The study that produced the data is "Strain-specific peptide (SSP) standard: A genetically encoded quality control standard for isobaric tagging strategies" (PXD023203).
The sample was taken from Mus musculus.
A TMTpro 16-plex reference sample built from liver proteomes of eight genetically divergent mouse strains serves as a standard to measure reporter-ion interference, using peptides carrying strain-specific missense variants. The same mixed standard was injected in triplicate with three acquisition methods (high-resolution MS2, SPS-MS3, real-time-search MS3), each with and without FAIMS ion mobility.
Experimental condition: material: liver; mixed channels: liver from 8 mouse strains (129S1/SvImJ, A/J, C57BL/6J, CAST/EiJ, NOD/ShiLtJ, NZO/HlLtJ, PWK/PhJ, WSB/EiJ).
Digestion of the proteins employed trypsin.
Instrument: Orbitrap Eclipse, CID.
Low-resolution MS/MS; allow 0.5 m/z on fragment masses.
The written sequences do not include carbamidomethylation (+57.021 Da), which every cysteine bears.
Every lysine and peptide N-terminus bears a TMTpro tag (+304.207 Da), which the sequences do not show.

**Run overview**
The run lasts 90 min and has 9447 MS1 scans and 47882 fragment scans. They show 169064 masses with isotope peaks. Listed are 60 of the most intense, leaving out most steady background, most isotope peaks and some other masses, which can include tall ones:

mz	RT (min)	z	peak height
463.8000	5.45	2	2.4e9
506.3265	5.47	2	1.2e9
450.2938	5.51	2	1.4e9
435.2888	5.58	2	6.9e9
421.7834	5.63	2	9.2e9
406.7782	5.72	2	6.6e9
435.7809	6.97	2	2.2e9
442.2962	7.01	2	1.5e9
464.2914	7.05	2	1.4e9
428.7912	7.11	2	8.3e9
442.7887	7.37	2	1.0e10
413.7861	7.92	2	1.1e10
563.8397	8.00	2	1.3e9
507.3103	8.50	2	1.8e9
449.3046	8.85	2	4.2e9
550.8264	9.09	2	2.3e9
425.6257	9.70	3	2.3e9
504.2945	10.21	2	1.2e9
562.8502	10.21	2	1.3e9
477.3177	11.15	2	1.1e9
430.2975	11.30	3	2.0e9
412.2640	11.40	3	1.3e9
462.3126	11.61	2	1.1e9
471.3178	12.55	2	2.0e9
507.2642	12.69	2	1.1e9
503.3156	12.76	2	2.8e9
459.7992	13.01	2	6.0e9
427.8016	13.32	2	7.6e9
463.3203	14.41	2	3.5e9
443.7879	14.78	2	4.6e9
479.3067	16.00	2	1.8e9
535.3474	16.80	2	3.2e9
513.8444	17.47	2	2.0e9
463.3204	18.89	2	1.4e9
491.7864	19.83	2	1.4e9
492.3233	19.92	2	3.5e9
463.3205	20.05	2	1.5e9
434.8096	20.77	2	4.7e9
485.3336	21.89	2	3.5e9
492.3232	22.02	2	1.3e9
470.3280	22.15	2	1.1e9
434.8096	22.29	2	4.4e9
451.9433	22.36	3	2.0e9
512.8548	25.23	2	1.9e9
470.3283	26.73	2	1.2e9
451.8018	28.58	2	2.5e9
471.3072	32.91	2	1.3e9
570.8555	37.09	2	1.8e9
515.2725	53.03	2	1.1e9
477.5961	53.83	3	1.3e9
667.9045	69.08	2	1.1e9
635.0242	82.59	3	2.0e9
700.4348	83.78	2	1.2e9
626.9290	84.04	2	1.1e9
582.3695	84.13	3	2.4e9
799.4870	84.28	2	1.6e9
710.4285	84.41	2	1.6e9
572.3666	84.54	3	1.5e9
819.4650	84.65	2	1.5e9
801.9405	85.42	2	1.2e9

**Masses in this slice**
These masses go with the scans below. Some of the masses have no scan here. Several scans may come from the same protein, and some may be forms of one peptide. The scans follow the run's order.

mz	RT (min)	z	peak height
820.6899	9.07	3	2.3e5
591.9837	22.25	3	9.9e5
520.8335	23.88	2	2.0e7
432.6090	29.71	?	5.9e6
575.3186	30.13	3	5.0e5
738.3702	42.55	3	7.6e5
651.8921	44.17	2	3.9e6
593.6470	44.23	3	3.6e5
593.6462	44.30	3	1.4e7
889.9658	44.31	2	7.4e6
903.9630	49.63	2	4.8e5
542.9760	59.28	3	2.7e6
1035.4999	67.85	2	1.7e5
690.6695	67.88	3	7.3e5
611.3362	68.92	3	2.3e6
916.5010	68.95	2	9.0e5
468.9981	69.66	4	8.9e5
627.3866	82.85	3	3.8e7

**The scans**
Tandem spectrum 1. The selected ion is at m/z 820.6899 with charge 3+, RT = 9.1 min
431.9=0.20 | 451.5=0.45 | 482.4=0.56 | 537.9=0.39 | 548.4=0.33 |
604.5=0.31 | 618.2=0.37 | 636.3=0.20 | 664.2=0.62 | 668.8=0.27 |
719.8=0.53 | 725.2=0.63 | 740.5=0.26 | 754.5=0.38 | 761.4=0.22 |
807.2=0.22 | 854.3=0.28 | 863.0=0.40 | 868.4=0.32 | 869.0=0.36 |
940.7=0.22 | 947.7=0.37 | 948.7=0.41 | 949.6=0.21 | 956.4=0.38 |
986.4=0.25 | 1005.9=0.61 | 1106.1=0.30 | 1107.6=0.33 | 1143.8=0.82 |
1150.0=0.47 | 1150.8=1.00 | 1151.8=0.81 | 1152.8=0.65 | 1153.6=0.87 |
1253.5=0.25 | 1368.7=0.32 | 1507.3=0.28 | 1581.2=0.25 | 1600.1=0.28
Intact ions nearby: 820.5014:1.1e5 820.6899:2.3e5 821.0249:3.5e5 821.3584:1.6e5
Interpretation: EDDCENGEDETHCNK, 99%
Peak assignments:
431.9=0.20 (y4++) | 451.5=0.45 (y1) | 482.4=0.56 (y5++) | 537.9=0.39 (unknown) | 548.4=0.33 (unknown) |
604.5=0.31 (y7++) | 618.2=0.37 (b8-H2O++) | 636.3=0.20 (a3) | 664.2=0.62 (b3) | 668.8=0.27 (y8++) |
719.8=0.53 (unknown) | 725.2=0.63 (y3) | 740.5=0.26 (b10-H2O++) | 754.5=0.38 (y10++) | 761.4=0.22 (unknown) |
807.2=0.22 (unknown) | 854.3=0.28 (unknown) | 863.0=0.40 (unknown) | 868.4=0.32 (b12++) | 869.0=0.36 (unknown) |
940.7=0.22 (unknown) | 947.7=0.37 (unknown) | 948.7=0.41 (b13++) | 949.6=0.21 (unknown) | 956.4=0.38 (y13++) |
986.4=0.25 (unknown) | 1005.9=0.61 (unknown) | 1106.1=0.30 (unknown) | 1107.6=0.33 (unknown) | 1143.8=0.82 (unknown) |
1150.0=0.47 (unknown) | 1150.8=1.00 (unknown) | 1151.8=0.81 (unknown) | 1152.8=0.65 (unknown) | 1153.6=0.87 (unknown) |
1253.5=0.25 (b8) | 1368.7=0.32 (b9) | 1507.3=0.28 (unknown) | 1581.2=0.25 (unknown) | 1600.1=0.28 (unknown)

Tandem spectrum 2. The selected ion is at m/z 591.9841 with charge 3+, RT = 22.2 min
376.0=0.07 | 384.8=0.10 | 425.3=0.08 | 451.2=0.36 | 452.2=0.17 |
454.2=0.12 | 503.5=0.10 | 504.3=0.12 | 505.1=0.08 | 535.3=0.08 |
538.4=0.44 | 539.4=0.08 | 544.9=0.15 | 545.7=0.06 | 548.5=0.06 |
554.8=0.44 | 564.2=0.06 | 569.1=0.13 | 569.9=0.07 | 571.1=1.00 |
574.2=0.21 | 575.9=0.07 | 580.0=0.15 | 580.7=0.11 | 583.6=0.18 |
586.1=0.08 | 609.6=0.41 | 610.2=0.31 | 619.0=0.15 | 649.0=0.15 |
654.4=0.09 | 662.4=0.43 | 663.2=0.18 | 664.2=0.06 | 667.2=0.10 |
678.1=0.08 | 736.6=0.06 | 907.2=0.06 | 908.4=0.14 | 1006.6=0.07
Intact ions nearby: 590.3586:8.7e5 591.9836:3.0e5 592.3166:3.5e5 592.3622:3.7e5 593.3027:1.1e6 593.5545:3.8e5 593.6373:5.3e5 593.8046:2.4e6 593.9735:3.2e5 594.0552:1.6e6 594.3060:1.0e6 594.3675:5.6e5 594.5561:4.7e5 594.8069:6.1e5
Interpretation: SAEEGEVTESK, 99%
Peak assignments:
376.0=0.07 (unknown) | 384.8=0.10 (y4++) | 425.3=0.08 (y5-H2O++) | 451.2=0.36 (y1) | 452.2=0.17 (unknown) |
454.2=0.12 (b6++) | 503.5=0.10 (b7++) | 504.3=0.12 (unknown) | 505.1=0.08 (unknown) | 535.3=0.08 (unknown) |
538.4=0.44 (y2) | 539.4=0.08 (y2 13C) | 544.9=0.15 (unknown) | 545.7=0.06 (unknown) | 548.5=0.06 (unknown) |
554.8=0.44 (b8++) | 564.2=0.06 (a3) | 569.1=0.13 (unknown) | 569.9=0.07 (unknown) | 571.1=1.00 (unknown) |
574.2=0.21 (b3-H2O) | 575.9=0.07 (unknown) | 580.0=0.15 (unknown) | 580.7=0.11 (unknown) | 583.6=0.18 (unknown) |
586.1=0.08 (prec-H2O+++) | 609.6=0.41 (unknown) | 610.2=0.31 (unknown) | 619.0=0.15 (b9++) | 649.0=0.15 (unknown) |
654.4=0.09 (unknown) | 662.4=0.43 (b10++) | 663.2=0.18 (unknown) | 664.2=0.06 (unknown) | 667.2=0.10 (y3) |
678.1=0.08 (unknown) | 736.6=0.06 (unknown) | 907.2=0.06 (b6) | 908.4=0.14 (unknown) | 1006.6=0.07 (b7)

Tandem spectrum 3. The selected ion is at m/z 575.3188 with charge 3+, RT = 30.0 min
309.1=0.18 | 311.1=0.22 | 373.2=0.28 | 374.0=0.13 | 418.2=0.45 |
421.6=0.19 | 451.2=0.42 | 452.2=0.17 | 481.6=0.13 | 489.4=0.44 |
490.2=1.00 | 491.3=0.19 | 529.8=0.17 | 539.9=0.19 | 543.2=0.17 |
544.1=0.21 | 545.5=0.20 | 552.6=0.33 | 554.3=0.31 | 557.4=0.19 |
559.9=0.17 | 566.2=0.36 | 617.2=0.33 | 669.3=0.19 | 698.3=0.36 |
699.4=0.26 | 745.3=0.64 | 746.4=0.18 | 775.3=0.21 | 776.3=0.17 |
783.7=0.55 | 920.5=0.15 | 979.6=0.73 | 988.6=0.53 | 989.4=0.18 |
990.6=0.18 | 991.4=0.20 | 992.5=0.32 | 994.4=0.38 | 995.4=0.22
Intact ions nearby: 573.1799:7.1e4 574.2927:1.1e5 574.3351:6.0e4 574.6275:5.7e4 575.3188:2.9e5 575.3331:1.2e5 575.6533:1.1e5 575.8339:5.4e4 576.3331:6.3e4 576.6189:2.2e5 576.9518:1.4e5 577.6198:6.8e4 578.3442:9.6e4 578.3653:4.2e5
Interpretation: IAQQPVNEVEHR, 99%
Peak assignments:
309.1=0.18 (unknown) | 311.1=0.22 (unknown) | 373.2=0.28 (unknown) | 374.0=0.13 (unknown) | 418.2=0.45 (b1) |
421.6=0.19 (unknown) | 451.2=0.42 (unknown) | 452.2=0.17 (unknown) | 481.6=0.13 (unknown) | 489.4=0.44 (b2) |
490.2=1.00 (y8++) | 491.3=0.19 (unknown) | 529.8=0.17 (unknown) | 539.9=0.19 (unknown) | 543.2=0.17 (unknown) |
544.1=0.21 (unknown) | 545.5=0.20 (y9-H2O++) | 552.6=0.33 (unknown) | 554.3=0.31 (y9++) | 557.4=0.19 (unknown) |
559.9=0.17 (unknown) | 566.2=0.36 (unknown) | 617.2=0.33 (b3) | 669.3=0.19 (y5) | 698.3=0.36 (unknown) |
699.4=0.26 (unknown) | 745.3=0.64 (b4) | 746.4=0.18 (b4 13C) | 775.3=0.21 (b11++) | 776.3=0.17 (unknown) |
783.7=0.55 (unknown) | 920.5=0.15 (unknown) | 979.6=0.73 (y8) | 988.6=0.53 (unknown) | 989.4=0.18 (unknown) |
990.6=0.18 (unknown) | 991.4=0.20 (unknown) | 992.5=0.32 (unknown) | 994.4=0.38 (unknown) | 995.4=0.22 (unknown)

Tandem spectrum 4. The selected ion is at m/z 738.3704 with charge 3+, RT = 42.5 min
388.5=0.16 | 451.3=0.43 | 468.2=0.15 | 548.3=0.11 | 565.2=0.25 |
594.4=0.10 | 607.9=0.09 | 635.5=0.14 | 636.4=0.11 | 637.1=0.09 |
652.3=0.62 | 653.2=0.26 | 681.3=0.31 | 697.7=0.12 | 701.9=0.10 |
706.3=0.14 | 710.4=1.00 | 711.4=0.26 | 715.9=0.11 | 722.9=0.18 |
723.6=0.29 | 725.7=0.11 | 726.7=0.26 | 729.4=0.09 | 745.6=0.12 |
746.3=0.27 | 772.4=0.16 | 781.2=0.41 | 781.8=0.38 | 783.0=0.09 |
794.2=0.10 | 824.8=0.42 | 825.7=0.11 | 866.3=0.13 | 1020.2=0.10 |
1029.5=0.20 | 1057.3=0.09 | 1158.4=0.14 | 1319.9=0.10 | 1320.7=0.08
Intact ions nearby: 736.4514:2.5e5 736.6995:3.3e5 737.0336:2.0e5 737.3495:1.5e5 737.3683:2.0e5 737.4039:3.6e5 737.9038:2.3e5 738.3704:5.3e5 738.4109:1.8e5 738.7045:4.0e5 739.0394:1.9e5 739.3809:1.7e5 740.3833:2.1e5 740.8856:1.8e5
Interpretation: SDSSGQYENFAASNK, 99%
Peak assignments:
388.5=0.16 (unknown) | 451.3=0.43 (y1) | 468.2=0.15 (unknown) | 548.3=0.11 (y2-NH3) | 565.2=0.25 (y2) |
594.4=0.10 (b3) | 607.9=0.09 (unknown) | 635.5=0.14 (unknown) | 636.4=0.11 (unknown) | 637.1=0.09 (b9++) |
652.3=0.62 (y3) | 653.2=0.26 (y3 13C) | 681.3=0.31 (b4) | 697.7=0.12 (unknown) | 701.9=0.10 (unknown) |
706.3=0.14 (y4-NH3) | 710.4=1.00 (b10++) | 711.4=0.26 (unknown) | 715.9=0.11 (unknown) | 722.9=0.18 (unknown) |
723.6=0.29 (y4) | 725.7=0.11 (unknown) | 726.7=0.26 (unknown) | 729.4=0.09 (y10-H2O++) | 745.6=0.12 (unknown) |
746.3=0.27 (b11++) | 772.4=0.16 (b12-H2O++) | 781.2=0.41 (b12++) | 781.8=0.38 (unknown) | 783.0=0.09 (unknown) |
794.2=0.10 (y5) | 824.8=0.42 (b13++) | 825.7=0.11 (unknown) | 866.3=0.13 (b6) | 1020.2=0.10 (unknown) |
1029.5=0.20 (b7) | 1057.3=0.09 (unknown) | 1158.4=0.14 (b8) | 1319.9=0.10 (unknown) | 1320.7=0.08 (unknown)

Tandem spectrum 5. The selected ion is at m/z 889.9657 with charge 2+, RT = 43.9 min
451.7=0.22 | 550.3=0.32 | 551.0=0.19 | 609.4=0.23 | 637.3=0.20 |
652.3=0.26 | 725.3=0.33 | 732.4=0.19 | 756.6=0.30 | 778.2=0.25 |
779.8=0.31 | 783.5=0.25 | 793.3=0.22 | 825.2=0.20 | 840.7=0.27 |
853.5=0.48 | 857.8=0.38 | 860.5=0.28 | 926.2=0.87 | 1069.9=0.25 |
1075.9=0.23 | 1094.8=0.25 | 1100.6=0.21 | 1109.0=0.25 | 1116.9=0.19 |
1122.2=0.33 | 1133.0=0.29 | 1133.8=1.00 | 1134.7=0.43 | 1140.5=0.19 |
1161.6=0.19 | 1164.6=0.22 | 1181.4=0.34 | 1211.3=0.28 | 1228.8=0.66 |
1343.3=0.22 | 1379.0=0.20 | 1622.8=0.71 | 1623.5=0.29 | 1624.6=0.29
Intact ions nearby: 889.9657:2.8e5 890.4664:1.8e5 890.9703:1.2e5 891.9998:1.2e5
Interpretation: MDSSQPSGSFK, 99%
Peak assignments:
451.7=0.22 (unknown) | 550.3=0.32 (unknown) | 551.0=0.19 (unknown) | 609.4=0.23 (unknown) | 637.3=0.20 (unknown) |
652.3=0.26 (unknown) | 725.3=0.33 (b4) | 732.4=0.19 (unknown) | 756.6=0.30 (unknown) | 778.2=0.25 (unknown) |
779.8=0.31 (unknown) | 783.5=0.25 (unknown) | 793.3=0.22 (unknown) | 825.2=0.20 (unknown) | 840.7=0.27 (unknown) |
853.5=0.48 (b5) | 857.8=0.38 (unknown) | 860.5=0.28 (unknown) | 926.2=0.87 (y6) | 1069.9=0.25 (unknown) |
1075.9=0.23 (unknown) | 1094.8=0.25 (b8) | 1100.6=0.21 (unknown) | 1109.0=0.25 (unknown) | 1116.9=0.19 (unknown) |
1122.2=0.33 (unknown) | 1133.0=0.29 (unknown) | 1133.8=1.00 (unknown) | 1134.7=0.43 (unknown) | 1140.5=0.19 (unknown) |
1161.6=0.19 (unknown) | 1164.6=0.22 (b9-NH3) | 1181.4=0.34 (b9) | 1211.3=0.28 (unknown) | 1228.8=0.66 (y9) |
1343.3=0.22 (unknown) | 1379.0=0.20 (unknown) | 1622.8=0.71 (unknown) | 1623.5=0.29 (unknown) | 1624.6=0.29 (unknown)

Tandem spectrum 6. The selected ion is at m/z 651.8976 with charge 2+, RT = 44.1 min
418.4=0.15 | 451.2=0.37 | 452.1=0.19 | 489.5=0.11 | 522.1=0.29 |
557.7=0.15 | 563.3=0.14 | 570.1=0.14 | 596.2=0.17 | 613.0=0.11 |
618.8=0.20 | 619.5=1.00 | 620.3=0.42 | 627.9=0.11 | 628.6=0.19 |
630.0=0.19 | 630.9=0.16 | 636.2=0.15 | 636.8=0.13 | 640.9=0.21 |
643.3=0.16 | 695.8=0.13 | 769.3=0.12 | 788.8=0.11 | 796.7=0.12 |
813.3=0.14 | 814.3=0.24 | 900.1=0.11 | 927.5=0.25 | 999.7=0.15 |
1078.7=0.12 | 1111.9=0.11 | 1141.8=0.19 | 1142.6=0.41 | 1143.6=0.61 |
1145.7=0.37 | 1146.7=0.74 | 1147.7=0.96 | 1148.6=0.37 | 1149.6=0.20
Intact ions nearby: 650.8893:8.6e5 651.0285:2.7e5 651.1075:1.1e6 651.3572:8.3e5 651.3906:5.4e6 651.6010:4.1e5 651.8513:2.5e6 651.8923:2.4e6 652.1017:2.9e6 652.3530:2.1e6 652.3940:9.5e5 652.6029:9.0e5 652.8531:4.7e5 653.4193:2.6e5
Interpretation: no confident match

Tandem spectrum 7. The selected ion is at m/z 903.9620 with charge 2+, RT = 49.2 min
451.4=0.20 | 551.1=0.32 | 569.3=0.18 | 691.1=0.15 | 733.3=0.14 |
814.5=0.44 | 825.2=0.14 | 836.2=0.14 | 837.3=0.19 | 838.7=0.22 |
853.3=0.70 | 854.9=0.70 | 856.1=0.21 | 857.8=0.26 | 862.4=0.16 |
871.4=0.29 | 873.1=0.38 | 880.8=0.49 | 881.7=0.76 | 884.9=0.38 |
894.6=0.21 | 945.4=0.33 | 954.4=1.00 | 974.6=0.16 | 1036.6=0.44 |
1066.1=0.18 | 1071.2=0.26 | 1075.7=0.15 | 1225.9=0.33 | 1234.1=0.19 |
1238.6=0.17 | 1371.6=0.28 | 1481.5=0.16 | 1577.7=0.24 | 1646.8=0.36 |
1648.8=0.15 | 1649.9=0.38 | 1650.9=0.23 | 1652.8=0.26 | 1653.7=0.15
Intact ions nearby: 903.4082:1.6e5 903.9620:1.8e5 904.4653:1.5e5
Interpretation: MDSSQPS[+27.9949]GSFK, 45% / MDSSQPSGS[+27.9949]FK, 45%
The site of the modification is ambiguous.
Peak assignments, assuming the first:
451.4=0.20 (y1) | 551.1=0.32 (b2) | 569.3=0.18 (unknown) | 691.1=0.15 (unknown) | 733.3=0.14 (unknown) |
814.5=0.44 (unknown) | 825.2=0.14 (unknown) | 836.2=0.14 (b5-NH3) | 837.3=0.19 (unknown) | 838.7=0.22 (unknown) |
853.3=0.70 (b5) | 854.9=0.70 (unknown) | 856.1=0.21 (unknown) | 857.8=0.26 (unknown) | 862.4=0.16 (unknown) |
871.4=0.29 (unknown) | 873.1=0.38 (unknown) | 880.8=0.49 (unknown) | 881.7=0.76 (unknown) | 884.9=0.38 (unknown) |
894.6=0.21 (unknown) | 945.4=0.33 (unknown) | 954.4=1.00 (y6) | 974.6=0.16 (unknown) | 1036.6=0.44 (unknown) |
1066.1=0.18 (unknown) | 1071.2=0.26 (unknown) | 1075.7=0.15 (unknown) | 1225.9=0.33 (unknown) | 1234.1=0.19 (unknown) |
1238.6=0.17 (y9-H2O) | 1371.6=0.28 (y10) | 1481.5=0.16 (unknown) | 1577.7=0.24 (unknown) | 1646.8=0.36 (unknown) |
1648.8=0.15 (unknown) | 1649.9=0.38 (unknown) | 1650.9=0.23 (unknown) | 1652.8=0.26 (unknown) | 1653.7=0.15 (unknown)

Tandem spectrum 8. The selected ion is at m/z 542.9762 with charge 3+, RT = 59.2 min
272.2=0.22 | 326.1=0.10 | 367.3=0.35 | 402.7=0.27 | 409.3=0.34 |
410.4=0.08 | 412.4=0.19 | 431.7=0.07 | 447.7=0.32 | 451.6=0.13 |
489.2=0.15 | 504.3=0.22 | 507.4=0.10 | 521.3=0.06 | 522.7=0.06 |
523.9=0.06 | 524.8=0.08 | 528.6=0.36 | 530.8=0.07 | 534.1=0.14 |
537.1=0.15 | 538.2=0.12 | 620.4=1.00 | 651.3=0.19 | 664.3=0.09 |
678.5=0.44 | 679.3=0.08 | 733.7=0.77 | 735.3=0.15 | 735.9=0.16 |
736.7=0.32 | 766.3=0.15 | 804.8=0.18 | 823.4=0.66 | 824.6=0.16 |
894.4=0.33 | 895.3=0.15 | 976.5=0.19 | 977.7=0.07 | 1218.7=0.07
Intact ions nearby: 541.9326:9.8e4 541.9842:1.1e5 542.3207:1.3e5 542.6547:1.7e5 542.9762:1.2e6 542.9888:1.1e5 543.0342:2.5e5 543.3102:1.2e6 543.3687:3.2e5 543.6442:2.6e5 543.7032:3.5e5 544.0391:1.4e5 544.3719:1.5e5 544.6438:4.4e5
Interpretation: TTLLAGDIEHPR, 99%
Peak assignments:
272.2=0.22 (y2) | 326.1=0.10 (y5++) | 367.3=0.35 (b4++) | 402.7=0.27 (unknown) | 409.3=0.34 (y3) |
410.4=0.08 (y3 13C) | 412.4=0.19 (y7++) | 431.7=0.07 (b6++) | 447.7=0.32 (y8++) | 451.6=0.13 (unknown) |
489.2=0.15 (b7++ or b2-H2O) | 504.3=0.22 (y9++) | 507.4=0.10 (b2) | 521.3=0.06 (y4-NH3) | 522.7=0.06 (unknown) |
523.9=0.06 (unknown) | 524.8=0.08 (unknown) | 528.6=0.36 (unknown) | 530.8=0.07 (unknown) | 534.1=0.14 (unknown) |
537.1=0.15 (prec-H2O+++) | 538.2=0.12 (unknown) | 620.4=1.00 (b3) | 651.3=0.19 (y5) | 664.3=0.09 (unknown) |
678.5=0.44 (b10++) | 679.3=0.08 (unknown) | 733.7=0.77 (b4) | 735.3=0.15 (unknown) | 735.9=0.16 (unknown) |
736.7=0.32 (unknown) | 766.3=0.15 (y6) | 804.8=0.18 (unknown) | 823.4=0.66 (y7) | 824.6=0.16 (y7 13C) |
894.4=0.33 (y8) | 895.3=0.15 (y8 13C) | 976.5=0.19 (b7) | 977.7=0.07 (unknown) | 1218.7=0.07 (b9)

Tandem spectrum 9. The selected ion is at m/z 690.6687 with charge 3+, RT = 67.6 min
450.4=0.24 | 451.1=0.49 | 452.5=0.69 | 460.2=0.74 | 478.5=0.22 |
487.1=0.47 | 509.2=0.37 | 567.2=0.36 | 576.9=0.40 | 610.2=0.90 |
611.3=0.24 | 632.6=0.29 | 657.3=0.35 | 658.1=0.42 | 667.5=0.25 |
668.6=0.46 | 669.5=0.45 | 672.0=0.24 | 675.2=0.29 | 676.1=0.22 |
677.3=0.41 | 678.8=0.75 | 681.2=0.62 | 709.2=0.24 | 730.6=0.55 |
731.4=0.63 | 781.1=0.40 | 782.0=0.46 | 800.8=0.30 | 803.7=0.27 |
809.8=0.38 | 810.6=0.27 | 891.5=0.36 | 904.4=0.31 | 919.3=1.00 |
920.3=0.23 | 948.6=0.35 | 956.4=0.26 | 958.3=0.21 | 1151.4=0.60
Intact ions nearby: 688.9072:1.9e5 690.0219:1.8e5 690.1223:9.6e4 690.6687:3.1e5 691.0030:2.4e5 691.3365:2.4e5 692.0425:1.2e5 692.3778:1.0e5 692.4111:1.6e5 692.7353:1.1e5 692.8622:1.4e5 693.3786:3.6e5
Interpretation: YDGYTSCPLVTGYNR, 99%
Peak assignments:
450.4=0.24 (unknown) | 451.1=0.49 (unknown) | 452.5=0.69 (unknown) | 460.2=0.74 (y8++) | 478.5=0.22 (unknown) |
487.1=0.47 (unknown) | 509.2=0.37 (y4) | 567.2=0.36 (b7-H2O++) | 576.9=0.40 (unknown) | 610.2=0.90 (y5) |
611.3=0.24 (y5 13C) | 632.6=0.29 (unknown) | 657.3=0.35 (unknown) | 658.1=0.42 (unknown) | 667.5=0.25 (unknown) |
668.6=0.46 (unknown) | 669.5=0.45 (unknown) | 672.0=0.24 (unknown) | 675.2=0.29 (unknown) | 676.1=0.22 (unknown) |
677.3=0.41 (unknown) | 678.8=0.75 (unknown) | 681.2=0.62 (b9++) | 709.2=0.24 (y6) | 730.6=0.55 (unknown) |
731.4=0.63 (unknown) | 781.1=0.40 (b11++) | 782.0=0.46 (unknown) | 800.8=0.30 (b12-H2O++) | 803.7=0.27 (unknown) |
809.8=0.38 (b12++) | 810.6=0.27 (unknown) | 891.5=0.36 (b13++) | 904.4=0.31 (b5) | 919.3=1.00 (y8) |
920.3=0.23 (y8 13C) | 948.6=0.35 (b14++) | 956.4=0.26 (unknown) | 958.3=0.21 (unknown) | 1151.4=0.60 (b7)

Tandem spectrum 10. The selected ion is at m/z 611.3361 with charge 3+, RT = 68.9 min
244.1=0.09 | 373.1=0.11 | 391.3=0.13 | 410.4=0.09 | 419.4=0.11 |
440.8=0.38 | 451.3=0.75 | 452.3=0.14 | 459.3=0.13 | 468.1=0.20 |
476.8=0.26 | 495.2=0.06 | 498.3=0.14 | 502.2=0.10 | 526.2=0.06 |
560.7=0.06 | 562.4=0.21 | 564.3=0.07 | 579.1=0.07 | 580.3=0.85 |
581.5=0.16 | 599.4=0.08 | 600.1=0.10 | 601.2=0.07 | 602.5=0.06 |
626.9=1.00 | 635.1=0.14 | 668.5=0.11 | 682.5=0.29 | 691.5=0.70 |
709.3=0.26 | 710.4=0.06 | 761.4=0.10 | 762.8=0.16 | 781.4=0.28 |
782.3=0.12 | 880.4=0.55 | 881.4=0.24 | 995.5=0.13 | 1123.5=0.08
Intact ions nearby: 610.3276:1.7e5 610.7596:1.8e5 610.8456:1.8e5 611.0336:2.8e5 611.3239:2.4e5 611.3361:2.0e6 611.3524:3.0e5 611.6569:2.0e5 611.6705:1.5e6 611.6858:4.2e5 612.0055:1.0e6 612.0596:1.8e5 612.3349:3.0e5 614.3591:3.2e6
Interpretation: YT[+27.9949]ALVDQEEK, 90%
Peak assignments:
244.1=0.09 (unknown) | 373.1=0.11 (unknown) | 391.3=0.13 (b4++) | 410.4=0.09 (unknown) | 419.4=0.11 (y4++) |
440.8=0.38 (b5++) | 451.3=0.75 (y1) | 452.3=0.14 (y1 13C) | 459.3=0.13 (unknown) | 468.1=0.20 (unknown) |
476.8=0.26 (y5++) | 495.2=0.06 (unknown) | 498.3=0.14 (b6++) | 502.2=0.10 (unknown) | 526.2=0.06 (y6++) |
560.7=0.06 (unknown) | 562.4=0.21 (b7++ or y2-H2O) | 564.3=0.07 (unknown) | 579.1=0.07 (b2-H2O) | 580.3=0.85 (y2) |
581.5=0.16 (y2 13C) | 599.4=0.08 (unknown) | 600.1=0.10 (unknown) | 601.2=0.07 (unknown) | 602.5=0.06 (unknown) |
626.9=1.00 (b8++) | 635.1=0.14 (unknown) | 668.5=0.11 (unknown) | 682.5=0.29 (b9-H2O++ or y9++) | 691.5=0.70 (b9++) |
709.3=0.26 (y3) | 710.4=0.06 (y3 13C) | 761.4=0.10 (unknown) | 762.8=0.16 (unknown) | 781.4=0.28 (b4) |
782.3=0.12 (b4 13C) | 880.4=0.55 (b5) | 881.4=0.24 (b5 13C) | 995.5=0.13 (b6) | 1123.5=0.08 (b7)

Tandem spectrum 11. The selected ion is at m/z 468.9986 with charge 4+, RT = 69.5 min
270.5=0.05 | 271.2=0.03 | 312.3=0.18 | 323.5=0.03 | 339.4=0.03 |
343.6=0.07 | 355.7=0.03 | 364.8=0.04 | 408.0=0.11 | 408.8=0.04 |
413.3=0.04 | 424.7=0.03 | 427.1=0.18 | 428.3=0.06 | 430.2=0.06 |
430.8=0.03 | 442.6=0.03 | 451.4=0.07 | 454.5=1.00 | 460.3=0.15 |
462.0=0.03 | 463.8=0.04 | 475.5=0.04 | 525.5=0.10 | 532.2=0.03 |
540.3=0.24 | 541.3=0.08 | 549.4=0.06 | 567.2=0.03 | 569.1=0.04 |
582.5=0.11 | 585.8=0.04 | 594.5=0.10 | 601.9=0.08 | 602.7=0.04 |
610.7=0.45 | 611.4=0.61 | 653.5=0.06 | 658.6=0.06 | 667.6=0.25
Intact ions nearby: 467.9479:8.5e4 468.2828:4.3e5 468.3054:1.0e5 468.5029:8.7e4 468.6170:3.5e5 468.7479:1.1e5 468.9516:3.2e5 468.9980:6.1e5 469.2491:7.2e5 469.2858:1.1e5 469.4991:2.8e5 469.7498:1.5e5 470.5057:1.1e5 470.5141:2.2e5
Interpretation: MLHEYANGLLDHR, 99%
Peak assignments:
270.5=0.05 (unknown) | 271.2=0.03 (unknown) | 312.3=0.18 (y2) | 323.5=0.03 (unknown) | 339.4=0.03 (unknown) |
343.6=0.07 (unknown) | 355.7=0.03 (y6++) | 364.8=0.04 (unknown) | 408.0=0.11 (unknown) | 408.8=0.04 (unknown) |
413.3=0.04 (unknown) | 424.7=0.03 (unknown) | 427.1=0.18 (y3) | 428.3=0.06 (y3 13C) | 430.2=0.06 (unknown) |
430.8=0.03 (unknown) | 442.6=0.03 (unknown) | 451.4=0.07 (unknown) | 454.5=1.00 (unknown) | 460.3=0.15 (unknown) |
462.0=0.03 (unknown) | 463.8=0.04 (unknown) | 475.5=0.04 (unknown) | 525.5=0.10 (b6++) | 532.2=0.03 (unknown) |
540.3=0.24 (y4) | 541.3=0.08 (y4 13C) | 549.4=0.06 (b2) | 567.2=0.03 (unknown) | 569.1=0.04 (unknown) |
582.5=0.11 (b7++) | 585.8=0.04 (unknown) | 594.5=0.10 (y10++) | 601.9=0.08 (unknown) | 602.7=0.04 (unknown) |
610.7=0.45 (b8++) | 611.4=0.61 (unknown) | 653.5=0.06 (y5) | 658.6=0.06 (unknown) | 667.6=0.25 (b9++)

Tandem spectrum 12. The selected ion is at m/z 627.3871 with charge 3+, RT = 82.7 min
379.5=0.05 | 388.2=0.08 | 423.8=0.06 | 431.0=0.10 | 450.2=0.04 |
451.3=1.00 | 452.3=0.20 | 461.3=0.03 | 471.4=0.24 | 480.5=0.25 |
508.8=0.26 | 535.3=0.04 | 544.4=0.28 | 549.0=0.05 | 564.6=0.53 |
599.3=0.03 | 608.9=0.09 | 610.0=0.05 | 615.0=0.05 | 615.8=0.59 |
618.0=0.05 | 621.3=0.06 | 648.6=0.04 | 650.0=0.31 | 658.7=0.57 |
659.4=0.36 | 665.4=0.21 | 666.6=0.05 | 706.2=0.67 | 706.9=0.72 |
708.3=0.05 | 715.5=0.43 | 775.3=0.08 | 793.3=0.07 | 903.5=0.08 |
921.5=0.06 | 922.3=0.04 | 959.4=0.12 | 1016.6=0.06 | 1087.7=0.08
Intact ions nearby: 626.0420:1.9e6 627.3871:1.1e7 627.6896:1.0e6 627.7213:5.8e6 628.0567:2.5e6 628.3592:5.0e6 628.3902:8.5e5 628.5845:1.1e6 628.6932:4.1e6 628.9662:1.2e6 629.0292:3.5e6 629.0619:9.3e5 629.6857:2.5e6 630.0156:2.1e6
Interpretation: ALGVNTVGAQTLK, 99%
Peak assignments:
379.5=0.05 (unknown) | 388.2=0.08 (unknown) | 423.8=0.06 (unknown) | 431.0=0.10 (b6++) | 450.2=0.04 (unknown) |
451.3=1.00 (y1) | 452.3=0.20 (y1 13C) | 461.3=0.03 (unknown) | 471.4=0.24 (b7-H2O++ or b2-H2O) | 480.5=0.25 (b7++) |
508.8=0.26 (b8++) | 535.3=0.04 (b9-H2O++) | 544.4=0.28 (b9++) | 549.0=0.05 (unknown) | 564.6=0.53 (y2) |
599.3=0.03 (b10-H2O++) | 608.9=0.09 (unknown) | 610.0=0.05 (unknown) | 615.0=0.05 (unknown) | 615.8=0.59 (unknown) |
618.0=0.05 (unknown) | 621.3=0.06 (unknown) | 648.6=0.04 (unknown) | 650.0=0.31 (b11-H2O++) | 658.7=0.57 (b11++) |
659.4=0.36 (unknown) | 665.4=0.21 (y3) | 666.6=0.05 (y3 13C) | 706.2=0.67 (b12-H2O++) | 706.9=0.72 (unknown) |
708.3=0.05 (unknown) | 715.5=0.43 (b12++) | 775.3=0.08 (y4-H2O) | 793.3=0.07 (y4) | 903.5=0.08 (y6-H2O) |
921.5=0.06 (y6) | 922.3=0.04 (y6 13C) | 959.4=0.12 (b7) | 1016.6=0.06 (b8) | 1087.7=0.08 (b9)

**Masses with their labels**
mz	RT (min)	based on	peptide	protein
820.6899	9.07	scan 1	EDDCENGEDETHCNK	Lrp1
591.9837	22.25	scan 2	SAEEGEVTESK	Tnks1bp1
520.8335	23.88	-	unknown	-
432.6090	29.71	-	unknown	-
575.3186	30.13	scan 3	IAQQPVNEVEHR	Ndufs6
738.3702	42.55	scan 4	SDSSGQYENFAASNK	Apob
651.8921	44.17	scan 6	unknown	-
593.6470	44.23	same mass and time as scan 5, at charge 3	MDSSQPSGSFK	Sds
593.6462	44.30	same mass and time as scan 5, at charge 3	MDSSQPSGSFK	Sds
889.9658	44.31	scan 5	MDSSQPSGSFK	Sds
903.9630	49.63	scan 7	MDSSQPS[+27.9949]GSFK (site uncertain)	Sds
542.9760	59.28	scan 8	TTLLAGDIEHPR	Lrp1
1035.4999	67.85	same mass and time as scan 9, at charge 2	YDGYTSCPLVTGYNR	Sqor
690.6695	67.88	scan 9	YDGYTSCPLVTGYNR	Sqor
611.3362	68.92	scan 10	YT[+27.9949]ALVDQEEK	Atp5pd
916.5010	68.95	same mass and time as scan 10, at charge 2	YT[+27.9949]ALVDQEEK	Atp5pd
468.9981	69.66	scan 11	MLHEYANGLLDHR	Apob
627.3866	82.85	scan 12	ALGVNTVGAQTLK	Sds

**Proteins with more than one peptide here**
- Scans 1 and 8: 2 peptides of Prolow-density lipoprotein receptor-related protein 1 (Lrp1, Q91ZX7). These scans cover residues 1380-1391 and 2719-2733 of its 4545 residues.
- Scans 4 and 11: 2 peptides of Apolipoprotein B-100 (Apob, E9Q414). These scans cover residues 1203-1215 and 1572-1586 of its 4505 residues.
- Scans 5, 7 and 12: 2 peptides of L-serine dehydratase/L-threonine deaminase (Sds, Q8VBT2). These scans cover residues 31-41 and 222-234 of its 327 residues.